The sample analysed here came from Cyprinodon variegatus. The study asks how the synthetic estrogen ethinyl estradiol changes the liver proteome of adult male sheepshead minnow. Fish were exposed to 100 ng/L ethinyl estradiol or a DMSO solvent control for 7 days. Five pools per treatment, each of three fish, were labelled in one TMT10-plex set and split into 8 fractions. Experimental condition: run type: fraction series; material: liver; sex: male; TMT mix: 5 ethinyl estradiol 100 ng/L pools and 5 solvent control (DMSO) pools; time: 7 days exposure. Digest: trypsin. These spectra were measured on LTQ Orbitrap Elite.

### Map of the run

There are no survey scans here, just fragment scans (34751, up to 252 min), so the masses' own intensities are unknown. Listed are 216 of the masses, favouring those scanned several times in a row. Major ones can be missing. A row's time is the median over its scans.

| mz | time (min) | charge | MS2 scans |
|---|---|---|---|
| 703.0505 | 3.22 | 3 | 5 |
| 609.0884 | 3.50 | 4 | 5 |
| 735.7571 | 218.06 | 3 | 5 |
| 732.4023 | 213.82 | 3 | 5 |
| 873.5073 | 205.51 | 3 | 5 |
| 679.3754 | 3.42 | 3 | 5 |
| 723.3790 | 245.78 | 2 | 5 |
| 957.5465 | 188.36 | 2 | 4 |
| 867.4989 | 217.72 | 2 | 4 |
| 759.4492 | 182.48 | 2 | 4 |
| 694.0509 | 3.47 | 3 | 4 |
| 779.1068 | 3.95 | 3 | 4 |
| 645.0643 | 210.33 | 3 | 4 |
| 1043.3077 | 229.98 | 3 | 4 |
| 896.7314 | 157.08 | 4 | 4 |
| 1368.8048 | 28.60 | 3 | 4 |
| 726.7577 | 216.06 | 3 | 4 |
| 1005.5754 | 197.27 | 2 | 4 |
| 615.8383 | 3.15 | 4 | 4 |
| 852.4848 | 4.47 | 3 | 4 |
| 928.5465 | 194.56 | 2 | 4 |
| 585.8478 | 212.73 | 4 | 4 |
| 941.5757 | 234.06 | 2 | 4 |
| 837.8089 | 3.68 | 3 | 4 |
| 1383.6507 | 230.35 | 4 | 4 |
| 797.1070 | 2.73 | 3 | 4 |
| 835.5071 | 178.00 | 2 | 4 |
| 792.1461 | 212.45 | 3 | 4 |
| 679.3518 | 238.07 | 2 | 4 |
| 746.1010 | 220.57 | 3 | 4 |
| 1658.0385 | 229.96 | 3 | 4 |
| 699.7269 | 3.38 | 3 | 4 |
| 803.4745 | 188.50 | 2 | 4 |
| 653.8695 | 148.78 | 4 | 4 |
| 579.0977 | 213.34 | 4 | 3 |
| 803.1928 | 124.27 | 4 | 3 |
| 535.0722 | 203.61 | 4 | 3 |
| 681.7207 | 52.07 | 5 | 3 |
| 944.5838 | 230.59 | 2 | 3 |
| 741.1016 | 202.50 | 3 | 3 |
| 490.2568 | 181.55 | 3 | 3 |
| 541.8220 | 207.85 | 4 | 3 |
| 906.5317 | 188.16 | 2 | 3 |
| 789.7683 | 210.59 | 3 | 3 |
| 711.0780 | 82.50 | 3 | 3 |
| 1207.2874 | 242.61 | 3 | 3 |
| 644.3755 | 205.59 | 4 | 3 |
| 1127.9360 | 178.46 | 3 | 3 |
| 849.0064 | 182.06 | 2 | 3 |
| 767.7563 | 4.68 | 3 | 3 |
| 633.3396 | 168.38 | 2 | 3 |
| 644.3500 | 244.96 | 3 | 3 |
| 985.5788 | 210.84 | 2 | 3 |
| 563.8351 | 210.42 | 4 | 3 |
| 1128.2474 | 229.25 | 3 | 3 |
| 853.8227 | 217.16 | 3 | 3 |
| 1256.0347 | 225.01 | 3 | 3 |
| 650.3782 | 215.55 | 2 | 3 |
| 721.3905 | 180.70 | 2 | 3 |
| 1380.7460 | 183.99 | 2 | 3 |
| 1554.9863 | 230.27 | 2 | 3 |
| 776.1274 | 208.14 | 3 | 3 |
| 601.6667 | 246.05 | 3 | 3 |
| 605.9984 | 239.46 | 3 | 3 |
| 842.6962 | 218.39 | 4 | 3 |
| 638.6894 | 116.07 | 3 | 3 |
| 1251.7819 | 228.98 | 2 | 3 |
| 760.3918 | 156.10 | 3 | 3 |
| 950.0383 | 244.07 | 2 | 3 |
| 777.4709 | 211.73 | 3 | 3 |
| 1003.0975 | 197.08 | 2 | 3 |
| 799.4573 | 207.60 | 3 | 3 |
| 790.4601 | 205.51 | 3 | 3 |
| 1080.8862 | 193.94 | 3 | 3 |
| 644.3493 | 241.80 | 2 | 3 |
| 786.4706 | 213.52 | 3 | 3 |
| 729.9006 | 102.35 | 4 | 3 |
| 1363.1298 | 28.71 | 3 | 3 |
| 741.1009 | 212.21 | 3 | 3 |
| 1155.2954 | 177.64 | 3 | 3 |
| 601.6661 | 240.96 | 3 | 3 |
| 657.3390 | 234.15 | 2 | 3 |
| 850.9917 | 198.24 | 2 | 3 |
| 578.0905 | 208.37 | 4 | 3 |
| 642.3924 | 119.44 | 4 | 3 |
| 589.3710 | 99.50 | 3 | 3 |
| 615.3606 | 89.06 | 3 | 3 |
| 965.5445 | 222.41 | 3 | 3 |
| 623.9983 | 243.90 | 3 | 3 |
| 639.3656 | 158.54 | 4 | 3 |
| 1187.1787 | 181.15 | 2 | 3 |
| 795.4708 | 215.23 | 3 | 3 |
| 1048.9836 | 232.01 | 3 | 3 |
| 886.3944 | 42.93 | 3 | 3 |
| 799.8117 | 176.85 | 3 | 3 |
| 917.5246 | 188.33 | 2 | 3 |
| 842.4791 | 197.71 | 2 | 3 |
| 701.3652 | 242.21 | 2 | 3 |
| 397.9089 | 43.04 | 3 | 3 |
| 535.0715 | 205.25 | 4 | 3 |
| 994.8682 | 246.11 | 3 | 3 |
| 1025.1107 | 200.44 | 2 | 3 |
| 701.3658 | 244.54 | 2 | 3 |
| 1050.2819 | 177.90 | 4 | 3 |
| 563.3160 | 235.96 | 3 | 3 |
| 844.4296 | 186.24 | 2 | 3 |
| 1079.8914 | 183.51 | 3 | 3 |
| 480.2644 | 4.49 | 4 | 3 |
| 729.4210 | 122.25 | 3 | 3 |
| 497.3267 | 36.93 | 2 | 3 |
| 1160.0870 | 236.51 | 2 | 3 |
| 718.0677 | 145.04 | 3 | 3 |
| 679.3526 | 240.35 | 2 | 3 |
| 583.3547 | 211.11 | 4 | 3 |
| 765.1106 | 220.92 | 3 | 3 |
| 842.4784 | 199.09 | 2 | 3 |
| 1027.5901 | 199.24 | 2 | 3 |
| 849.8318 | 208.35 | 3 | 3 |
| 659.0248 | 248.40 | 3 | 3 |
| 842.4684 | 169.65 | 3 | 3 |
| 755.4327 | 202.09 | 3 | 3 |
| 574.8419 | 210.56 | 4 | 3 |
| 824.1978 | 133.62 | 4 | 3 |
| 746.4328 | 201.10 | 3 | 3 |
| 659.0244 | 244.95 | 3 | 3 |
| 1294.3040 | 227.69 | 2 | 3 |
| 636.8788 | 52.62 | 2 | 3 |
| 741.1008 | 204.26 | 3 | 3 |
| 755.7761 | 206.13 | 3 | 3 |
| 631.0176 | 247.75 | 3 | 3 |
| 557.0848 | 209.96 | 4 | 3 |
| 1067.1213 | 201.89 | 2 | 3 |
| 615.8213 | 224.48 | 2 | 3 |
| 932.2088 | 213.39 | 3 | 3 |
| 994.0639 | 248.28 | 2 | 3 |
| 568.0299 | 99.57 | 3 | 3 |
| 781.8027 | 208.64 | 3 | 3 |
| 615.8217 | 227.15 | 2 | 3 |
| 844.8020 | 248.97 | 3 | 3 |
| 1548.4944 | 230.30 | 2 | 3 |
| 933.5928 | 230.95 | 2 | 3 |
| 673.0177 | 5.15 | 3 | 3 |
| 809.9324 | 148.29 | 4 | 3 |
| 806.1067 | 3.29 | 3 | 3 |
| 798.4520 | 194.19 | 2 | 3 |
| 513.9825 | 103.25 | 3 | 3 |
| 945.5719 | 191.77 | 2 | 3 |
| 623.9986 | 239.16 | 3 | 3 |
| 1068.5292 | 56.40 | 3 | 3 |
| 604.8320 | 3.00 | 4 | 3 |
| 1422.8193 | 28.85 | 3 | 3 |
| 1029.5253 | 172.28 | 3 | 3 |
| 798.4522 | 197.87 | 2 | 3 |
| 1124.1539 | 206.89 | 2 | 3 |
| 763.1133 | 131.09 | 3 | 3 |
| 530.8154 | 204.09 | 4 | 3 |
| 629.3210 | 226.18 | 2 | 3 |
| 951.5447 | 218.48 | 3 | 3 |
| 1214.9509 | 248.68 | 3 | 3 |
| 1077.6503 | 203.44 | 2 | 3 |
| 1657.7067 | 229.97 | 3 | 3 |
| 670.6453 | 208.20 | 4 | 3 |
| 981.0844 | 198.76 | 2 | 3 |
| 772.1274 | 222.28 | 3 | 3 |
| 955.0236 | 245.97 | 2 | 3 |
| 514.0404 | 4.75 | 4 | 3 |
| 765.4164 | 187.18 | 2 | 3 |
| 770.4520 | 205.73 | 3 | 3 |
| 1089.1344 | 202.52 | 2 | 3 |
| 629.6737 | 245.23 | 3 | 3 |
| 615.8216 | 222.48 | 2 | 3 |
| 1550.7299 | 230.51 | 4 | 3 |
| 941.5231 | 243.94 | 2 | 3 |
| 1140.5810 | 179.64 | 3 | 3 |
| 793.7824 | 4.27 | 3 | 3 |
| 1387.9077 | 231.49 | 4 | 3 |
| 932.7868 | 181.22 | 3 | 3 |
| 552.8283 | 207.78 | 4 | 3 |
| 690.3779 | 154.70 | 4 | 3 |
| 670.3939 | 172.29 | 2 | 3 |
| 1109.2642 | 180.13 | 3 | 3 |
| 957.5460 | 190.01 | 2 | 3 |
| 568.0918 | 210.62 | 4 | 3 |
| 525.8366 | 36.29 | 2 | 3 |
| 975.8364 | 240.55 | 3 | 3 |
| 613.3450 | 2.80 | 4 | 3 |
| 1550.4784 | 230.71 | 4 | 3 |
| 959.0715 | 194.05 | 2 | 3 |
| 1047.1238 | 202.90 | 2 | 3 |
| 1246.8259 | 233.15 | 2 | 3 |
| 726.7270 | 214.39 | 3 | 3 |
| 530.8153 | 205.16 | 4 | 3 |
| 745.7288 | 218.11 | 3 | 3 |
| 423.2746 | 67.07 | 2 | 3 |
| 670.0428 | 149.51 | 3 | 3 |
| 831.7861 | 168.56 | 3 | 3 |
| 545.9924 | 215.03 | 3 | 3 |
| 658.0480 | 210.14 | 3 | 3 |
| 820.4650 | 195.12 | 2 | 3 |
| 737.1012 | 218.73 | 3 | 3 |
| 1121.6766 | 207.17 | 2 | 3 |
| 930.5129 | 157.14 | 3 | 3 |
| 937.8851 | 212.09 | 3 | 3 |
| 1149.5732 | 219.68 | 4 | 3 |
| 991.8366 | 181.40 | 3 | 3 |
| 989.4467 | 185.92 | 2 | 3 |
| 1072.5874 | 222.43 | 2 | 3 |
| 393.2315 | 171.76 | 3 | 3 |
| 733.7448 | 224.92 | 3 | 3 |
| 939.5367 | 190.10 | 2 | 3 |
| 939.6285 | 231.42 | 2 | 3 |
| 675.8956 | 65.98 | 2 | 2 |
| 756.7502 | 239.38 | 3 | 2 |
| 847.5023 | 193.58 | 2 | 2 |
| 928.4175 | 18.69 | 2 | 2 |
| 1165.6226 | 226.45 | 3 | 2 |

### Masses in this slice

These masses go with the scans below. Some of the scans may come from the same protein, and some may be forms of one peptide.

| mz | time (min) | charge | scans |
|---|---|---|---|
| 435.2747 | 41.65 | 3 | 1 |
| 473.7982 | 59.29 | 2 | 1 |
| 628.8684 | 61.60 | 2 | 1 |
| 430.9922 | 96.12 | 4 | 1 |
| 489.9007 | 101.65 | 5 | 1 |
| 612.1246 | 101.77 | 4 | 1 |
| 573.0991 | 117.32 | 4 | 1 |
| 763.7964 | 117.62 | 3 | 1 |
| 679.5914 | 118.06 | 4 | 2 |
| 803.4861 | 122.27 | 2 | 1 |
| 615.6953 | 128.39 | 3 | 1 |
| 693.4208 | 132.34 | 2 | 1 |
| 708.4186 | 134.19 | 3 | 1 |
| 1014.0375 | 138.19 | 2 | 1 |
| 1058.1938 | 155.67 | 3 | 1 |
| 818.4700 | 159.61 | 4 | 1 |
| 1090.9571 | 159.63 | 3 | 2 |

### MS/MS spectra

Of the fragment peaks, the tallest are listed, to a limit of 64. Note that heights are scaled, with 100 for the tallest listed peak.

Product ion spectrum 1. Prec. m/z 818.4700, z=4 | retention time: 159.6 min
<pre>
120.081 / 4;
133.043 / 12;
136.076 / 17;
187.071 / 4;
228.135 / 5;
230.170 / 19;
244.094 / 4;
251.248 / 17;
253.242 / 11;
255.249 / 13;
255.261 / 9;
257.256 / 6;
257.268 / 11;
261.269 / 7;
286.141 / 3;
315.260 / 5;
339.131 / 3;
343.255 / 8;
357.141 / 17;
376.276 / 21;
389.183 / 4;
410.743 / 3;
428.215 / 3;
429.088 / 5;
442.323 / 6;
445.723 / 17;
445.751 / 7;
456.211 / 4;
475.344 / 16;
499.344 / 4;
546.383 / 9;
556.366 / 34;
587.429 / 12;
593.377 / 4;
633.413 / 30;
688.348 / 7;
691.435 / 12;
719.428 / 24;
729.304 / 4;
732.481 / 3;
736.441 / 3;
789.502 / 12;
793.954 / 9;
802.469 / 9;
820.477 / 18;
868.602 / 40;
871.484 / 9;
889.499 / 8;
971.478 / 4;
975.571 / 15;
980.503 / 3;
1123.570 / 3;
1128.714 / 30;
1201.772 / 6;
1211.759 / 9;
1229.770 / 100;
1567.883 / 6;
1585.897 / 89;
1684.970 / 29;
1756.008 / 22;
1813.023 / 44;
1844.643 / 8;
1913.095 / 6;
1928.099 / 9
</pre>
Fragment ions:
y1 376.276
y2 475.344
y3 546.383
y4 633.413
y5 732.481
y6 789.502
y8 975.571
y15++ 793.954
b1 587.429
b4 868.602
b6 1128.714
b7 1229.770
b11 1585.897
b12 1684.970
b13 1756.008
b14 1813.023
b7-H2O 1211.759
b11-H2O 1567.883
a7 1201.772
internal DA 187.071
internal VAG 228.135
internal GEG 244.094
internal DVA 286.141
internal PGSD 357.141
internal PGSDV 456.211
Imm-Y 136.076
intact tag 230.170
Match: [+229.1629]-K[+229.1629]PALPYTPGSDVAGVVDAVGEGVSAVK[+229.1629] (almost certain)
Protein: Crystallin, zeta (quinone reductase) (A0A3Q2G0L5)

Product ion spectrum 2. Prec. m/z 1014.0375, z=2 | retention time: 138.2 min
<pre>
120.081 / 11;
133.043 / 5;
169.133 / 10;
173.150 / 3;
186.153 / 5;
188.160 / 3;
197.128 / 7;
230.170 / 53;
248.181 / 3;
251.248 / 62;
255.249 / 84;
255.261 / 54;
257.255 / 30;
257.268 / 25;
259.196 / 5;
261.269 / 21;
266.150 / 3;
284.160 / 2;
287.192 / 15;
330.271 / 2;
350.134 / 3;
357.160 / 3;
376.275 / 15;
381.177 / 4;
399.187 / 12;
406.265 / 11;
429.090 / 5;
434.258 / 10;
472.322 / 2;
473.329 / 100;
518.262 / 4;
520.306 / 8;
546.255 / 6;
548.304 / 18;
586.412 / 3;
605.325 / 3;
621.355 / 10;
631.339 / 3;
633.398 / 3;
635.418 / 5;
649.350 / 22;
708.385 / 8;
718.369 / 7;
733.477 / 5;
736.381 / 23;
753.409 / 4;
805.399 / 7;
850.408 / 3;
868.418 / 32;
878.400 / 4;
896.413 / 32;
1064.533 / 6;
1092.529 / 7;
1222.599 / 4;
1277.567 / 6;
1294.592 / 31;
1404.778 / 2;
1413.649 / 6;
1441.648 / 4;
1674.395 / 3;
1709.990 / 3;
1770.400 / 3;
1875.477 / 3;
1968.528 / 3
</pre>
Fragment ions:
y1 376.275
y2 473.329
y3 586.412
y4 733.477
b1 287.192
b2 434.258
b3 548.304
b4 649.350
b5 736.381
b6 896.413
b8 1092.529
b10 1294.592
b11 1441.648
b4-H2O 631.339
b5-H2O 718.369
b6-H2O 878.400
b10-NH3 1277.567
a1 259.196
a2 406.265
a3 520.306
a4 621.355
a5 708.385
a6 868.418
a8 1064.533
internal PVS-H2O 266.150
internal PVS 284.160
internal SDF 350.134
internal C[+57.0215]PV 357.160
internal PVSD 399.187
internal PVSDF 546.255
Imm-F 120.081
Imm-C(cam) 133.043
intact tag 230.170
Match: [+229.1629]-GFNTSC[+57.0215]PVSDFIPK[+229.1629] (almost certain)
Protein: Oxaloacetate tautomerase FAHD1, mitochondrial (A0A3Q2DQ84)

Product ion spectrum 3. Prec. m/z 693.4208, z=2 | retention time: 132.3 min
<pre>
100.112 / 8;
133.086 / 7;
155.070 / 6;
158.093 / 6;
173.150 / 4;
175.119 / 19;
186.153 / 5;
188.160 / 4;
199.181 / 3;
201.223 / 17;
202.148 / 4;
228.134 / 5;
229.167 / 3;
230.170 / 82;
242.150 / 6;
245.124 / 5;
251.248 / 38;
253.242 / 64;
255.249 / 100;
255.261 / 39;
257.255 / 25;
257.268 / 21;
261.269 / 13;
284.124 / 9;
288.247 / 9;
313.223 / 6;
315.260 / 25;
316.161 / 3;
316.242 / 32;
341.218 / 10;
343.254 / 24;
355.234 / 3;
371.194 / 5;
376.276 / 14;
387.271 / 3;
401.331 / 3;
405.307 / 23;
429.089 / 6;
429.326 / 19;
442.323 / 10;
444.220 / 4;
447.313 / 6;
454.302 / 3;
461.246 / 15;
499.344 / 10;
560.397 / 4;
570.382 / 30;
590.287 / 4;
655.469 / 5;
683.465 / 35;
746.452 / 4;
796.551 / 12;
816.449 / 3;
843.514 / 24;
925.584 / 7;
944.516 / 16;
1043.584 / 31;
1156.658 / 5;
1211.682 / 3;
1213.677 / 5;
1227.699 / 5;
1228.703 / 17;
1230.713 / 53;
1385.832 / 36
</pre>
Fragment ions:
y1 175.119
y4 461.246
y5 590.287
y9 944.516
y10 1043.584
b1 343.254
b2 442.323
b3 499.344
b4 570.382
b5 683.465
b6 796.551
b7 925.584
y1-NH3 158.093
y2-NH3 245.124
y3-NH3 316.161
y4-NH3 444.220
a1 315.260
a5 655.469
prec 1385.832
internal VGA 228.134
internal GAL 242.150
internal VGAL 341.218
internal GALI 355.234
internal IEQ 371.194
intact tag 230.170
Match: [+229.1629]-IVGALIEQASR (almost certain)
Protein: Ornithine aminotransferase (A0A3Q2EC45)

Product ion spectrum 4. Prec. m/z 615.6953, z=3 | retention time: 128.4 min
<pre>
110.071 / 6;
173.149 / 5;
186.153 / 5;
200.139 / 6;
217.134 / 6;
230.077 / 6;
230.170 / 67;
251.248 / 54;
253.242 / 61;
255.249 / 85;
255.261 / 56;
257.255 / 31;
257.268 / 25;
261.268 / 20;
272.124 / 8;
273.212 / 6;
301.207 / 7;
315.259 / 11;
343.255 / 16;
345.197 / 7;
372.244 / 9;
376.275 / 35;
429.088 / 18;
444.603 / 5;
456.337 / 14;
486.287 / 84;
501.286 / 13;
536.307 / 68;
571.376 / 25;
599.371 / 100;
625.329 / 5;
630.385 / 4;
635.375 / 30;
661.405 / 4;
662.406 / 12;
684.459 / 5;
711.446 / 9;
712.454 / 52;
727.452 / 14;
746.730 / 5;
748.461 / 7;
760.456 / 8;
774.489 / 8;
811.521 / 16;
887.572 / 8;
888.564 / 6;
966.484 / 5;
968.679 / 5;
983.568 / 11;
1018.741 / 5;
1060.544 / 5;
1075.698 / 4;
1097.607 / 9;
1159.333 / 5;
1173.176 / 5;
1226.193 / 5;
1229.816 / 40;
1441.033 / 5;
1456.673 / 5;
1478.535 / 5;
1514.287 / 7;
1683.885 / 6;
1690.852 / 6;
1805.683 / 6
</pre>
Fragment ions:
y1 376.275
y2 536.307
y3 635.375
y4 748.461
b1 301.207
b2 372.244
b3 486.287
b4 599.371
b5 712.454
b6 811.521
b8 983.568
b9 1097.607
a1 273.212
a4 571.376
a5 684.459
internal VGD 272.124
intact tag 230.170
Match: [+229.1629]-AANILVGDNLVC[+57.0215]K[+229.1629] (almost certain)
Protein: Tyrosine-protein kinase (A0A3Q2CJX9)

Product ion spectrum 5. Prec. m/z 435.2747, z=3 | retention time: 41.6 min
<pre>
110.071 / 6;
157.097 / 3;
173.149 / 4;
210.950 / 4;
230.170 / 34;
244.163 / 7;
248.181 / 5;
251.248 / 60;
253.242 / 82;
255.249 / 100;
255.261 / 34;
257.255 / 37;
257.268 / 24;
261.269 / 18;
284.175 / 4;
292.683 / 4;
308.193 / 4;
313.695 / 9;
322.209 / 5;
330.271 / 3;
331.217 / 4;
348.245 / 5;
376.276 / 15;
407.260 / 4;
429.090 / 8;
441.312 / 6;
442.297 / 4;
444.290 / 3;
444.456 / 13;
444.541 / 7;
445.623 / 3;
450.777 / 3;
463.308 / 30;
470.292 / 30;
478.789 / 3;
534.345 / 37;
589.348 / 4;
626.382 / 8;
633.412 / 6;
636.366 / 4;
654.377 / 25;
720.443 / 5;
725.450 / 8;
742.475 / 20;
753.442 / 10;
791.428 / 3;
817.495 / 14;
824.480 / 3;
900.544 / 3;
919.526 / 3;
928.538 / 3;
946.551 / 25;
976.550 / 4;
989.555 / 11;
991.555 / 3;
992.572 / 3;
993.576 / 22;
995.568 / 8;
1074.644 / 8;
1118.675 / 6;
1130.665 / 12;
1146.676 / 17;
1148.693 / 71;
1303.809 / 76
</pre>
Fragment ions:
y1 376.276
y2 463.308
y3 534.345
y4 633.412
y5 720.443
y6 817.495
b1 331.217
b2++ 244.163
b7 928.538
y7-NH3++ 478.789
b2-NH3 470.292
b3-NH3++ 284.175
b4-NH3 654.377
b5-NH3 753.442
b6-NH3 824.480
a7 900.544
prec 1303.809
intact tag 230.170
Match: [+229.1629]-TRPSVASK[+229.1629] (almost certain)
Protein: Ornithine aminotransferase (A0A3Q2EC45)

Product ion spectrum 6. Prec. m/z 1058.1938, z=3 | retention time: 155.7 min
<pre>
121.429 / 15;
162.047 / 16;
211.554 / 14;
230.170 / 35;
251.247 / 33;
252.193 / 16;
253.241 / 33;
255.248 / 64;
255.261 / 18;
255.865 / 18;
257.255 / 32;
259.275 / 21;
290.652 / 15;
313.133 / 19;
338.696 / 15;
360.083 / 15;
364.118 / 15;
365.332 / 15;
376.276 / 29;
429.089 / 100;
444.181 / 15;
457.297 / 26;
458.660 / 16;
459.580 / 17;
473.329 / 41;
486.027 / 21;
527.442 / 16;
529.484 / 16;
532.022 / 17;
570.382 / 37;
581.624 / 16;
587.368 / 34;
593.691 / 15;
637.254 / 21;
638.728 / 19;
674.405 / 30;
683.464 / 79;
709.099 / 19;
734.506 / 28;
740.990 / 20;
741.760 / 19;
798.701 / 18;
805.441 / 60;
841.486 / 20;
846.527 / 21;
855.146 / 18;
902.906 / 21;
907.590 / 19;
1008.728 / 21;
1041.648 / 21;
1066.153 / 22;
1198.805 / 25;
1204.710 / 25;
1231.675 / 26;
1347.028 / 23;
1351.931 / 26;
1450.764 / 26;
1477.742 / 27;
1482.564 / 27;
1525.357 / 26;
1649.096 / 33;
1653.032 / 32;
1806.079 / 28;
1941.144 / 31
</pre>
Fragment ions:
y1 376.276
y2 473.329
y4 587.368
y5 674.405
y6 805.441
b2 457.297
b3 570.382
b4 683.464
b5 846.527
b9 1204.710
intact tag 230.170
Match: [+229.1629]-INLIYGTISDSC[+57.0215]TDQTC[+57.0215]PVMSGGPK[+229.1629] (highly likely)
Protein: MOB kinase activator 3A (A0A3Q2E387)

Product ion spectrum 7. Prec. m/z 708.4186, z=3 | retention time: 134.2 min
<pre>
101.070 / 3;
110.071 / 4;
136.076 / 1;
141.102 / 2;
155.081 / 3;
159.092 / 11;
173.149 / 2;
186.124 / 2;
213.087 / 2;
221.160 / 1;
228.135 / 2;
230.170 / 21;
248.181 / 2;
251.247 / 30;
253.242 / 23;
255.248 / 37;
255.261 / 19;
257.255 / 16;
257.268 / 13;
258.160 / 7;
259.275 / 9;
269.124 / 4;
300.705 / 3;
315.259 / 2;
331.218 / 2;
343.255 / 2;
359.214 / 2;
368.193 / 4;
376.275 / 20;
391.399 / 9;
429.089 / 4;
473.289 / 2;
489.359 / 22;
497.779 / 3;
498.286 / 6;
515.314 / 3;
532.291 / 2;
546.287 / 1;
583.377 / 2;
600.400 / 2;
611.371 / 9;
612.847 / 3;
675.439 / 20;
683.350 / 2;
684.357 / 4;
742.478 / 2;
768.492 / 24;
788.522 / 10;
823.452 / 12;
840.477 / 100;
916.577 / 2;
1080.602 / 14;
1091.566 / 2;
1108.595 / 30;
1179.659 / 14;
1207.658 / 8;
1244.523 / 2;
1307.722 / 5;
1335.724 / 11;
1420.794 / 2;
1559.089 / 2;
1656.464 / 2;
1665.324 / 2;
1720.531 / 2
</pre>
Fragment ions:
y1 376.275
y2 489.359
y3 675.439
y4 788.522
y5 916.577
b1 359.214
b2 515.314
b2++ 258.160
b5 840.477
b7++ 497.779
b8 1108.595
b9 1207.658
b10 1335.724
b2-NH3 498.286
b3-NH3 611.371
b5-NH3 823.452
b8-NH3 1091.566
b8-NH3++ 546.287
a1 331.218
a3 600.400
a8 1080.602
a10 1307.722
internal PG 155.081
internal PD 213.087
internal VQ 228.135
internal PGN 269.124
internal PGNV 368.193
Imm-Q 101.070
Imm-W 159.092
intact tag 230.170
Match: [+229.1629]-ERIPDPGNVQLWLK[+229.1629] (almost certain)
Protein: Oxaloacetate tautomerase FAHD1, mitochondrial (A0A3Q2DQ84)

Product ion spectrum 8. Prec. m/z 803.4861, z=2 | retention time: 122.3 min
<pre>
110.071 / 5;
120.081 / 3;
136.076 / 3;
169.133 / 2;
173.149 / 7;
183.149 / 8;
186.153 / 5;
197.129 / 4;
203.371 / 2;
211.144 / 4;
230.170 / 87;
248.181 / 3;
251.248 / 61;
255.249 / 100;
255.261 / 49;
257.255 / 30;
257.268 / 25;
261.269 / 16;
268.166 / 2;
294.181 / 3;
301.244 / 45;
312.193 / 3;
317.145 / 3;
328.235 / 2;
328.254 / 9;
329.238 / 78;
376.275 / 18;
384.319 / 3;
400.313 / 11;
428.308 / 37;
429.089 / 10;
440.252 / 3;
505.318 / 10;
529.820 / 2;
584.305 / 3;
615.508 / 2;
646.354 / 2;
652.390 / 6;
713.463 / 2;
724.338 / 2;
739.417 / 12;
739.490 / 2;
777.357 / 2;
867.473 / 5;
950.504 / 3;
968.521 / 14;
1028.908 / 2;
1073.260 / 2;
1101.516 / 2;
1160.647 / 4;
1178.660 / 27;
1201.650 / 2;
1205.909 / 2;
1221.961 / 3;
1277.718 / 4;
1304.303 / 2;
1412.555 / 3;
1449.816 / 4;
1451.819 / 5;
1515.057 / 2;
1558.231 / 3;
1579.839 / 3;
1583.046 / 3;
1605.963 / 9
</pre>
Fragment ions:
y1 376.275
y2 505.318
y3 652.390
y4 739.417
y5 867.473
y6 968.521
y8 1178.660
y9 1277.718
b1 329.238
b2 428.308
b5 739.490
y8-H2O 1160.647
a1 301.244
a2 400.313
prec 1605.963
internal PLT-H2O 294.181
internal PLT 312.193
internal TQS 317.145
internal PLTQ 440.252
Imm-F 120.081
intact tag 230.170
Match: [+229.1629]-VVPLTQSFEK[+229.1629] (almost certain)
Protein: Zgc:85932 (A0A3Q2EF94)

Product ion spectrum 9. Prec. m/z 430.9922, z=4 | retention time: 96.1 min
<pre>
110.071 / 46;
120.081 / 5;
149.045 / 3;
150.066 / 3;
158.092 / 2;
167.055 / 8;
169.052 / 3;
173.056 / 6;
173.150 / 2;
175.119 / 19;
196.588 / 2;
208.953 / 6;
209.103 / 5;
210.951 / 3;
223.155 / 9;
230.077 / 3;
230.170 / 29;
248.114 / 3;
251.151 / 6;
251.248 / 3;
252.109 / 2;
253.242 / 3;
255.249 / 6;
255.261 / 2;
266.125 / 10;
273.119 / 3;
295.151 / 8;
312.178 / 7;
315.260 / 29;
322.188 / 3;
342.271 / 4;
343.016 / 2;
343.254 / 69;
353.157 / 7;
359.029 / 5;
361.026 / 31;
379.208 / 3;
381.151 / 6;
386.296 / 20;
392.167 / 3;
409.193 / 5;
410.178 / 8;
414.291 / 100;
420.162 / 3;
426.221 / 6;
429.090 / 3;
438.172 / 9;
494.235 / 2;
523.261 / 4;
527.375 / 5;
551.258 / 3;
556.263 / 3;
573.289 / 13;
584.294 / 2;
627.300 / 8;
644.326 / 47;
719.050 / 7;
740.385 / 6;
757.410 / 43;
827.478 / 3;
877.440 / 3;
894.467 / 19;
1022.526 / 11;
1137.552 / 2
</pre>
Fragment ions:
y1 175.119
y2 312.178
y3 426.221
y4 573.289
y5 644.326
y6 757.410
y6++ 379.208
y7 894.467
y9 1022.526
y10 1137.552
b1 343.254
b2 414.291
b3 527.375
b7 827.478
y1-NH3 158.092
y2-NH3 295.151
y3-NH3 409.193
y4-NH3 556.263
y5-NH3 627.300
y6-NH3 740.385
y7-NH3 877.440
a1 315.260
a2 386.296
internal GN[+0.9840] 173.056
internal AH 209.103
internal HL-CO 223.155
internal GN[+0.9840]G 230.077
internal HL 251.151
internal NH 252.109
internal GAH 266.125
internal AHL 322.188
internal N[+0.9840]GAH 381.151
Imm-H 110.071
Imm-F 120.081
intact tag 230.170
Match: [+229.1629]-LALGN[+0.9840]GAHLAFNHR (almost certain)
Protein: Crystallin, zeta (quinone reductase) (A0A3Q2G0L5)

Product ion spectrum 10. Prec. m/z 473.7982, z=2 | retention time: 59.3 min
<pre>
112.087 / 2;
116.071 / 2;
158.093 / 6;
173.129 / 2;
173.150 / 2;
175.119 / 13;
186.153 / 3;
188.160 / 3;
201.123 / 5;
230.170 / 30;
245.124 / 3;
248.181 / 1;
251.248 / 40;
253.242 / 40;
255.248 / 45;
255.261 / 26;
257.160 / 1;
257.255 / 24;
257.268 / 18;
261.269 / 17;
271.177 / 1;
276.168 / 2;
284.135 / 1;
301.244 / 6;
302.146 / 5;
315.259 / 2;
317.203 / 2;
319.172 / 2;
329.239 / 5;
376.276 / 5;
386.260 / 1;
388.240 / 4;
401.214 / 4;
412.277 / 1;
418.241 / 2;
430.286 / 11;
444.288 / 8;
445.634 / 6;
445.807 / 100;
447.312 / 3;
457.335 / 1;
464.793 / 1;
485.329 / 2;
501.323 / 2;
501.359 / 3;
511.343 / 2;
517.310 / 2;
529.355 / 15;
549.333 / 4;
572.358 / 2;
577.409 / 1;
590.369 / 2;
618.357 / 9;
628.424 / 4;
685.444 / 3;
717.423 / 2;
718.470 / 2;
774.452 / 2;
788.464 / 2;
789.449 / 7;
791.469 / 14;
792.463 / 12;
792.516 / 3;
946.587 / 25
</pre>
Fragment ions:
y1 175.119
y3 319.172
y4 418.241
y5 517.310
y6 618.357
b1 329.239
b2 430.286
b3 529.355
b4 628.424
b5 685.444
y1-NH3 158.093
y2-NH3 245.124
y3-NH3 302.146
y4-NH3 401.214
b2-H2O 412.277
b3-H2O 511.343
a1 301.244
a3 501.359
prec-H2O++ 464.793
prec 946.587
Imm-R-NH3 112.087
intact tag 230.170
Match: [+229.1629]-VTVVGSR (highly likely)
Protein: Crystallin, zeta (quinone reductase) (A0A3Q2G0L5)

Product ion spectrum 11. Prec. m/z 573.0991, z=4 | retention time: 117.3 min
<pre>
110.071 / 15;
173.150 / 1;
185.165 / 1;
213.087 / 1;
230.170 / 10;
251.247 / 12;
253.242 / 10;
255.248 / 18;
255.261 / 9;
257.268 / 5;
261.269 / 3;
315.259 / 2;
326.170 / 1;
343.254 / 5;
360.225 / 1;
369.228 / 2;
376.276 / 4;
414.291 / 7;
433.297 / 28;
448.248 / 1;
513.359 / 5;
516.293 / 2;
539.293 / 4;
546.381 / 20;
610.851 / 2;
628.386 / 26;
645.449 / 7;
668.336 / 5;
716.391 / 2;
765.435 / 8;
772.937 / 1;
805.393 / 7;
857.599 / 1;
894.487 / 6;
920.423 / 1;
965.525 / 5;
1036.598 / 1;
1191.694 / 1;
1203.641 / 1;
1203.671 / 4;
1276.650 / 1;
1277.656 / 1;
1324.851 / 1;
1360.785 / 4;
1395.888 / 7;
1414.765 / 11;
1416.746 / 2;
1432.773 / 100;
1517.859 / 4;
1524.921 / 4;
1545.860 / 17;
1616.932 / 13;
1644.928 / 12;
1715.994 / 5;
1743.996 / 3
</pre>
Fragment ions:
y1 376.276
y2 433.297
y3 546.381
y4 645.449
y6 857.599
y10 1324.851
y11 1395.888
y12 1524.921
b1 343.254
b2 414.291
b3 513.359
b4 628.386
b6 894.487
b7 965.525
b9++ 610.851
b11 1432.773
b12 1545.860
b13 1644.928
b14 1743.996
b9-NH3 1203.671
b11-H2O 1414.765
a1 315.259
a12 1517.859
a13 1616.932
a14 1715.994
internal PD 213.087
internal PDL 326.170
Imm-H 110.071
intact tag 230.170
Match: [+229.1629]-LAVDHEAVRPDLVVLGK[+229.1629] (almost certain)
Protein: Ornithine aminotransferase (A0A3Q2EC45)

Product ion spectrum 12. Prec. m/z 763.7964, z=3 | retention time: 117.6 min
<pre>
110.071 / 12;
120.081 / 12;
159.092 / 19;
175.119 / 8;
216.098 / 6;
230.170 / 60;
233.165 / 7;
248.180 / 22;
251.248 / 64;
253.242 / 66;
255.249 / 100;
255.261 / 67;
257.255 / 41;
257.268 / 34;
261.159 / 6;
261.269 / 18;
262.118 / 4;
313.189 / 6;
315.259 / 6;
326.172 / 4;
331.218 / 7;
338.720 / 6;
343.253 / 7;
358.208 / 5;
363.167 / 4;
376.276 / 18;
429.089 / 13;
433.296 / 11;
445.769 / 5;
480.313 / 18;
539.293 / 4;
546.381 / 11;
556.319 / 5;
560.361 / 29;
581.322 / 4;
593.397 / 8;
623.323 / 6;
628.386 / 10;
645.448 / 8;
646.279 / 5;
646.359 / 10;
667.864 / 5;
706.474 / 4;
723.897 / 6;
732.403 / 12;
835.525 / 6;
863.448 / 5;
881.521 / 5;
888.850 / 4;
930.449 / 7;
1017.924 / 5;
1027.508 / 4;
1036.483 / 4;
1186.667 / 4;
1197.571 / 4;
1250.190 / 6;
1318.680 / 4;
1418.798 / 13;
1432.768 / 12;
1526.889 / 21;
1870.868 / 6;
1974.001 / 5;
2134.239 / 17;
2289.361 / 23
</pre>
The same neutral mass as scan 11, in a different charge state and at about the same time. Shared peaks include scan 11's b1, b4, b11, y1, y2, y3 and y4.
Fragment ions:
y1 376.276
y2 433.296
y3 546.381
y4 645.448
b1 343.253
b4 628.386
b11 1432.768
a1 315.259
prec 2289.361
Imm-H 110.071
intact tag 230.170
Match: [+229.1629]-LAVDHEAVRPDLVVLGK[+229.1629] (highly likely)
Protein: Ornithine aminotransferase (A0A3Q2EC45)

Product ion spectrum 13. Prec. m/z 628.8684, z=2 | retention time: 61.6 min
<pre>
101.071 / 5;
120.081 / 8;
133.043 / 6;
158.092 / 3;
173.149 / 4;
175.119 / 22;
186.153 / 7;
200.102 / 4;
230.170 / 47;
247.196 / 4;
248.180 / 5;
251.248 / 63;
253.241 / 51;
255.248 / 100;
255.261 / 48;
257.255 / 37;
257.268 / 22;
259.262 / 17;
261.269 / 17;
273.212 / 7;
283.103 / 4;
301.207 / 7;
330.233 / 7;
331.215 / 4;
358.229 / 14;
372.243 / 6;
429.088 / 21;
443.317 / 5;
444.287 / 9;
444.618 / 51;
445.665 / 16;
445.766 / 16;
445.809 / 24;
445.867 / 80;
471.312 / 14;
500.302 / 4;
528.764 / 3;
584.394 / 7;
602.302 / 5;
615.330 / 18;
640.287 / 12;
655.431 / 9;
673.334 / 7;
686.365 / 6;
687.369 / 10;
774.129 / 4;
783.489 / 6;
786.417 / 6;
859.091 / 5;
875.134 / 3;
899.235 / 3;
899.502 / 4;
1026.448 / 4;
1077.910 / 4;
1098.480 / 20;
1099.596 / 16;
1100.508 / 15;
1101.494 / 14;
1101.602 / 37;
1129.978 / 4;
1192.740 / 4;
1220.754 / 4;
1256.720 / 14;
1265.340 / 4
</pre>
Fragment ions:
y1 175.119
y5 602.302
y6 673.334
y7 786.417
y8 899.502
b1 358.229
b2 471.312
b3 584.394
b4 655.431
b5 783.489
y1-NH3 158.092
a1 330.233
a2 443.317
prec 1256.720
Imm-Q 101.071
intact tag 230.170
Match: [+229.1629]-QLLAQGNQR (highly likely)
Protein: Tyrosine-protein kinase (A0A3Q2CJX9)
Probable second peptide in the scan: [+229.1629]-AAQDAFC[+57.0215]SR/2 at m/z 627.81, with b2 372.243, b3 500.302, b4 615.330, y5 640.287, b5 686.365

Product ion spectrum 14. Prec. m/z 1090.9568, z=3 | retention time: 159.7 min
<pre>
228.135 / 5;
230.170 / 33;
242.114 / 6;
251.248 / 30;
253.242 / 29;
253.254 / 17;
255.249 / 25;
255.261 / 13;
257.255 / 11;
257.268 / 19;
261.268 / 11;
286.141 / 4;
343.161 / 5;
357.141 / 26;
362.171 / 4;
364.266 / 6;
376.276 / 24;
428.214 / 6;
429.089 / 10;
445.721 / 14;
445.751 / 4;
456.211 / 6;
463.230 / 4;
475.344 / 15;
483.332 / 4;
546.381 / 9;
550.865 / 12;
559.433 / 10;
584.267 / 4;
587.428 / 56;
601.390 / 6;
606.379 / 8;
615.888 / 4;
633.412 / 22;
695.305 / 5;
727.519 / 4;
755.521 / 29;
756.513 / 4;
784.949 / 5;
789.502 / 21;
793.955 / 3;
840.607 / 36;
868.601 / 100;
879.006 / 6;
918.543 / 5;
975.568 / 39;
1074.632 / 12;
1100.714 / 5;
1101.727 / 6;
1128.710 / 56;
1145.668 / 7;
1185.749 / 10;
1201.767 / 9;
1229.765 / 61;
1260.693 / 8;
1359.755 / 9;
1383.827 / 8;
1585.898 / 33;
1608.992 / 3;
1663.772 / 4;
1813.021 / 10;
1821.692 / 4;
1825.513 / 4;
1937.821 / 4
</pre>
Same neutral mass as scan 1, in a different charge state and at about the same time. Shared peaks include that scan's b14, y1, y2, y3, y4, y6, y8 and y15++.
Fragment ions:
y1 376.276
y2 475.344
y3 546.381
y4 633.412
y6 789.502
y7 918.543
y8 975.568
y9 1074.632
y10 1145.668
y11 1260.693
y12 1359.755
y15++ 793.955
b1 587.428
b3 755.521
b4 868.601
b5++ 483.332
b6 1128.710
b7 1229.765
b9 1383.827
b11 1585.898
b14 1813.021
b7-H2O++ 606.379
b11-NH3++ 784.949
a1 559.433
a3 727.519
a4 840.607
a7 1201.767
internal VAG 228.135
internal PGS 242.114
internal DVA 286.141
internal TPGS 343.161
internal PGSD 357.141
internal PYT 362.171
internal PGSDV 456.211
intact tag 230.170
Match: [+229.1629]-K[+229.1629]PALPYTPGSDVAGVVDAVGEGVSAVK[+229.1629] (almost certain)
Protein: Crystallin, zeta (quinone reductase) (A0A3Q2G0L5)

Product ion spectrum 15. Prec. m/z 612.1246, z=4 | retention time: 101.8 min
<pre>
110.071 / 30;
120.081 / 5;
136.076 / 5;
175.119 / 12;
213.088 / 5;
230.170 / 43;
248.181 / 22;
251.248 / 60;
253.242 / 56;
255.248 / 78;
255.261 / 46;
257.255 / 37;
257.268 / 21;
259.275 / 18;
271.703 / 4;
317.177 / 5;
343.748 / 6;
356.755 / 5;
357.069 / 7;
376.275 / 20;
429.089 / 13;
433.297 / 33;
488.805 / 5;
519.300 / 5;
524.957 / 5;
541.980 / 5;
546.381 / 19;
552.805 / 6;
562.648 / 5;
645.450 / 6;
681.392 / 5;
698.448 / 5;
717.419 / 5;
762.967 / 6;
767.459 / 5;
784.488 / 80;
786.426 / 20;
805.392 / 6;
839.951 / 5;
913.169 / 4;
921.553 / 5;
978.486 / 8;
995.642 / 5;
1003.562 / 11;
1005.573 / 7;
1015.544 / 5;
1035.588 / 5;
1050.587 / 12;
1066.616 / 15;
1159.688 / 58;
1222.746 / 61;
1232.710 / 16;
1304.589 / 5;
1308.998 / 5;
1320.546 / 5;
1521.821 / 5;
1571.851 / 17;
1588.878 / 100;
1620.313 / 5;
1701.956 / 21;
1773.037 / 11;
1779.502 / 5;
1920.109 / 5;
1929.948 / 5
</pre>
Against scan 12, this peptide measures about 156.10 Da heavier. The peaks in common include that scan's y1, y2, y3 and y4. Moved by the same mass: scan 12's b4 to 784.488 (b5 here), b11 to 1588.878 (b12 here).
Fragment ions:
y1 376.275
y2 433.297
y3 546.381
y4 645.450
y11++ 698.448
y12++ 762.967
b5 784.488
b6 921.553
b7 1050.587
b12 1588.878
b13 1701.956
b5-NH3 767.459
b8-NH3++ 552.805
b12-NH3 1571.851
b12-NH3++ 786.426
Imm-H 110.071
intact tag 230.170
Match: [+229.1629]-RLAVDHEAVRPDLVVLGK[+229.1629] (almost certain)
Protein: Ornithine aminotransferase (A0A3Q2EC45)

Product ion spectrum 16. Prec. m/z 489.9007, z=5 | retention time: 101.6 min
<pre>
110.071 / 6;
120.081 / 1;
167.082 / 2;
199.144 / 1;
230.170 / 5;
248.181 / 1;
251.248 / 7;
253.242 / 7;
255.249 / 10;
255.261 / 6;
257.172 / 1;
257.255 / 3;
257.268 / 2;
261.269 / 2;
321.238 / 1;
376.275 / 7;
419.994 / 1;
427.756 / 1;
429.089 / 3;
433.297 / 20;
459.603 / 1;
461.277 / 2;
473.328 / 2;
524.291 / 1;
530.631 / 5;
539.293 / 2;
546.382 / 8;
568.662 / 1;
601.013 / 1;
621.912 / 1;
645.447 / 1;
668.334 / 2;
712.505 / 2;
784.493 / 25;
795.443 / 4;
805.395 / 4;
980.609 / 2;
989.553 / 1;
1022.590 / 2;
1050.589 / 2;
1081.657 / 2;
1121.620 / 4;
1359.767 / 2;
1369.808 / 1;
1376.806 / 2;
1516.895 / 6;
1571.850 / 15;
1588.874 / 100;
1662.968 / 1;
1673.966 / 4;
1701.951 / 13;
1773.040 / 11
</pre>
Same neutral mass as scan 15, in a different charge state and at about the same time. Recurring here: scan 15's b5, b7, b12, b13, y1, y2, y3 and y4.
Fragment ions:
y1 376.275
y2 433.297
y3 546.382
y4 645.447
b5 784.493
b6++ 461.277
b7 1050.589
b8 1121.620
b10 1376.806
b10+++ 459.603
b12 1588.874
b13 1701.951
b14+++ 601.013
b10-NH3 1359.767
b12-NH3 1571.850
a7 1022.590
a13 1673.966
internal VV 199.144
Imm-H 110.071
intact tag 230.170
Match: [+229.1629]-RLAVDHEAVRPDLVVLGK[+229.1629] (almost certain)
Protein: Ornithine aminotransferase (A0A3Q2EC45)

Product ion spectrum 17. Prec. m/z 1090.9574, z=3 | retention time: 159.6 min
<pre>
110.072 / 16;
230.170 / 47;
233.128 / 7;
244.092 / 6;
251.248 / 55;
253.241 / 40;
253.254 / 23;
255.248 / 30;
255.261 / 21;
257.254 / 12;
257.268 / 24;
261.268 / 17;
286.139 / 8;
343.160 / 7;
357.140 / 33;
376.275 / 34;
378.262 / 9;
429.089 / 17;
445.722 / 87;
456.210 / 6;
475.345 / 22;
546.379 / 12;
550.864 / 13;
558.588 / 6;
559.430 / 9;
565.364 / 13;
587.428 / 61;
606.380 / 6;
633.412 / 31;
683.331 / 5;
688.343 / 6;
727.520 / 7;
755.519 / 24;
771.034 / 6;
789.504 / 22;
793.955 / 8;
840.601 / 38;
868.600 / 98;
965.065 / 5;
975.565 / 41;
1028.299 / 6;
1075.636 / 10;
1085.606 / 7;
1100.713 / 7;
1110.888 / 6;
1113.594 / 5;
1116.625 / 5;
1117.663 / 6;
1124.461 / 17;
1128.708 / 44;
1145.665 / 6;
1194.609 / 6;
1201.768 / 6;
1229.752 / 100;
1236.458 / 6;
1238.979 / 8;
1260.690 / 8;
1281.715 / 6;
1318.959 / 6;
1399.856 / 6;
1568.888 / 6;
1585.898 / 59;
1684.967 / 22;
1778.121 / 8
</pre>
Same neutral mass as scan 1, at another charge and at about the same time. Recurring here: that scan's b12, y1, y2, y3, y4, y6, y8 and y15++.
Fragment ions:
y1 376.275
y2 475.345
y3 546.379
y4 633.412
y6 789.504
y8 975.565
y10 1145.665
y11 1260.690
y15++ 793.955
b1 587.428
b3 755.519
b3++ 378.262
b4 868.600
b6 1128.708
b7 1229.752
b11 1585.898
b12 1684.967
b7-H2O++ 606.380
b11-NH3 1568.888
a1 559.430
a3 727.520
a4 840.601
a7 1201.768
internal GEG 244.092
internal DVA 286.139
internal TPGS 343.160
internal PGSD 357.140
internal PGSDV 456.210
intact tag 230.170
Match: [+229.1629]-K[+229.1629]PALPYTPGSDVAGVVDAVGEGVSAVK[+229.1629] (almost certain)
Protein: Crystallin, zeta (quinone reductase) (A0A3Q2G0L5)

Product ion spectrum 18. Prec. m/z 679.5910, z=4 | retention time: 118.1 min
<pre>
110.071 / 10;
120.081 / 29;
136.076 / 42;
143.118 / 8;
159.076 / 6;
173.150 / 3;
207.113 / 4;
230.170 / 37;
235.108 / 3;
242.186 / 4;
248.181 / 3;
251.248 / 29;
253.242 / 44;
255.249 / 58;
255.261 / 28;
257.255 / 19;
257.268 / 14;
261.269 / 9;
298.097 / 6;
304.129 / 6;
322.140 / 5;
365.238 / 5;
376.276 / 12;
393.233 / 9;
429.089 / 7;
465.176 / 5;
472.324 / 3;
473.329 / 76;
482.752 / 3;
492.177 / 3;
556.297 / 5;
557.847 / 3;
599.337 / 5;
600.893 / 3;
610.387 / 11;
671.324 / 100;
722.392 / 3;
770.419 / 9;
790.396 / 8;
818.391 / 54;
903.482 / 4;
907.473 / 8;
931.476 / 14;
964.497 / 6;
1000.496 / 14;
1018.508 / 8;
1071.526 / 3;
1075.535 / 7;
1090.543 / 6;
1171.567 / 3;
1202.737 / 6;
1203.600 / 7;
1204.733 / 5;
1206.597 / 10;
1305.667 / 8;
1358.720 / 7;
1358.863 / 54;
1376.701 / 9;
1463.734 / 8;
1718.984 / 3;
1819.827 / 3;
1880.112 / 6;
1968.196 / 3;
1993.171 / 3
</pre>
Fragment ions:
y1 376.276
y2 473.329
y3 610.387
y4 770.419
y5 907.473
y6 964.497
y6++ 482.752
y8 1206.597
y9 1305.667
y10 1376.701
y11 1463.734
b1 393.233
b2 556.297
b3 671.324
b4 818.391
b5 931.476
b6 1018.508
y7-NH3 1075.535
b6-H2O 1000.496
b7-H2O 1071.526
a1 365.238
a4 790.396
a5 903.482
internal SA 159.076
internal AY-CO 207.113
internal AY 235.108
internal HC[+57.0215] 298.097
internal SAY-H2O 304.129
internal SAY 322.140
internal GHC[+57.0215]H 492.177
Imm-H 110.071
Imm-F 120.081
Imm-Y 136.076
intact tag 230.170
Match: [+229.1629]-YYDFLSAYSAVNQGHC[+57.0215]HPK[+229.1629] (almost certain)
Protein: Ornithine aminotransferase (A0A3Q2EC45)

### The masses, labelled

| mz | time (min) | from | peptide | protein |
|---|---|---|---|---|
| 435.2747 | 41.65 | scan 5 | [+229.1629]-TRPSVASK[+229.1629] | Ornithine aminotransferase (A0A3Q2EC45) |
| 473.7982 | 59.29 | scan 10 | [+229.1629]-VTVVGSR | Crystallin, zeta (quinone reductase) (A0A3Q2G0L5) |
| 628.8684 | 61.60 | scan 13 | [+229.1629]-QLLAQGNQR | Tyrosine-protein kinase (A0A3Q2CJX9) |
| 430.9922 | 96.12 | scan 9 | [+229.1629]-LALGN[+0.9840]GAHLAFNHR | Crystallin, zeta (quinone reductase) (A0A3Q2G0L5) |
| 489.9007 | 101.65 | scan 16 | [+229.1629]-RLAVDHEAVRPDLVVLGK[+229.1629] | Ornithine aminotransferase (A0A3Q2EC45) |
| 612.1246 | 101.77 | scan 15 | [+229.1629]-RLAVDHEAVRPDLVVLGK[+229.1629] | Ornithine aminotransferase (A0A3Q2EC45) |
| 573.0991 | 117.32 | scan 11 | [+229.1629]-LAVDHEAVRPDLVVLGK[+229.1629] | Ornithine aminotransferase (A0A3Q2EC45) |
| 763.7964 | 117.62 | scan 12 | [+229.1629]-LAVDHEAVRPDLVVLGK[+229.1629] | Ornithine aminotransferase (A0A3Q2EC45) |
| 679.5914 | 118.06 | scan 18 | [+229.1629]-YYDFLSAYSAVNQGHC[+57.0215]HPK[+229.1629] | Ornithine aminotransferase (A0A3Q2EC45) |
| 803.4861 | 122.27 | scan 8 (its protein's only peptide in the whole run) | [+229.1629]-VVPLTQSFEK[+229.1629] | Zgc:85932 (A0A3Q2EF94) (rests on one peptide) |
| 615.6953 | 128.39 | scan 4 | [+229.1629]-AANILVGDNLVC[+57.0215]K[+229.1629] | Tyrosine-protein kinase (A0A3Q2CJX9) |
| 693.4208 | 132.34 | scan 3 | [+229.1629]-IVGALIEQASR | Ornithine aminotransferase (A0A3Q2EC45) |
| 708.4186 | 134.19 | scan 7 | [+229.1629]-ERIPDPGNVQLWLK[+229.1629] | Oxaloacetate tautomerase FAHD1, mitochondrial (A0A3Q2DQ84) |
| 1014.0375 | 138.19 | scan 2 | [+229.1629]-GFNTSC[+57.0215]PVSDFIPK[+229.1629] | Oxaloacetate tautomerase FAHD1, mitochondrial (A0A3Q2DQ84) |
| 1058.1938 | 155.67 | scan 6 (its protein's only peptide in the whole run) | [+229.1629]-INLIYGTISDSC[+57.0215]TDQTC[+57.0215]PVMSGGPK[+229.1629] | MOB kinase activator 3A (A0A3Q2E387) (rests on one peptide) |
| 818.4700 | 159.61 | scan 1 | [+229.1629]-K[+229.1629]PALPYTPGSDVAGVVDAVGEGVSAVK[+229.1629] | Crystallin, zeta (quinone reductase) (A0A3Q2G0L5) |
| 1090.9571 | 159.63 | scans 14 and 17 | [+229.1629]-K[+229.1629]PALPYTPGSDVAGVVDAVGEGVSAVK[+229.1629] | Crystallin, zeta (quinone reductase) (A0A3Q2G0L5) |

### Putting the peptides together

- Scans 1, 9, 10, 14 and 17: 3 peptides of Crystallin, zeta (quinone reductase) (A0A3Q2G0L5). These scans cover residues 61-87, 187-200 and 242-248 of its 328 residues.
- Scans 2 and 7: 2 peptides of Oxaloacetate tautomerase FAHD1, mitochondrial (A0A3Q2DQ84). These scans cover residues 120-147 of its 222 residues.
- Scans 3, 5, 11, 12, 15, 16 and 18: 5 peptides of Ornithine aminotransferase (A0A3Q2EC45). These scans cover residues 27-34, 75-104 and 272-289 of its 436 residues.
- Scans 4 and 13: 2 peptides of Tyrosine-protein kinase (A0A3Q2CJX9). These scans cover residues 157-165 and 385-397 of its 529 residues.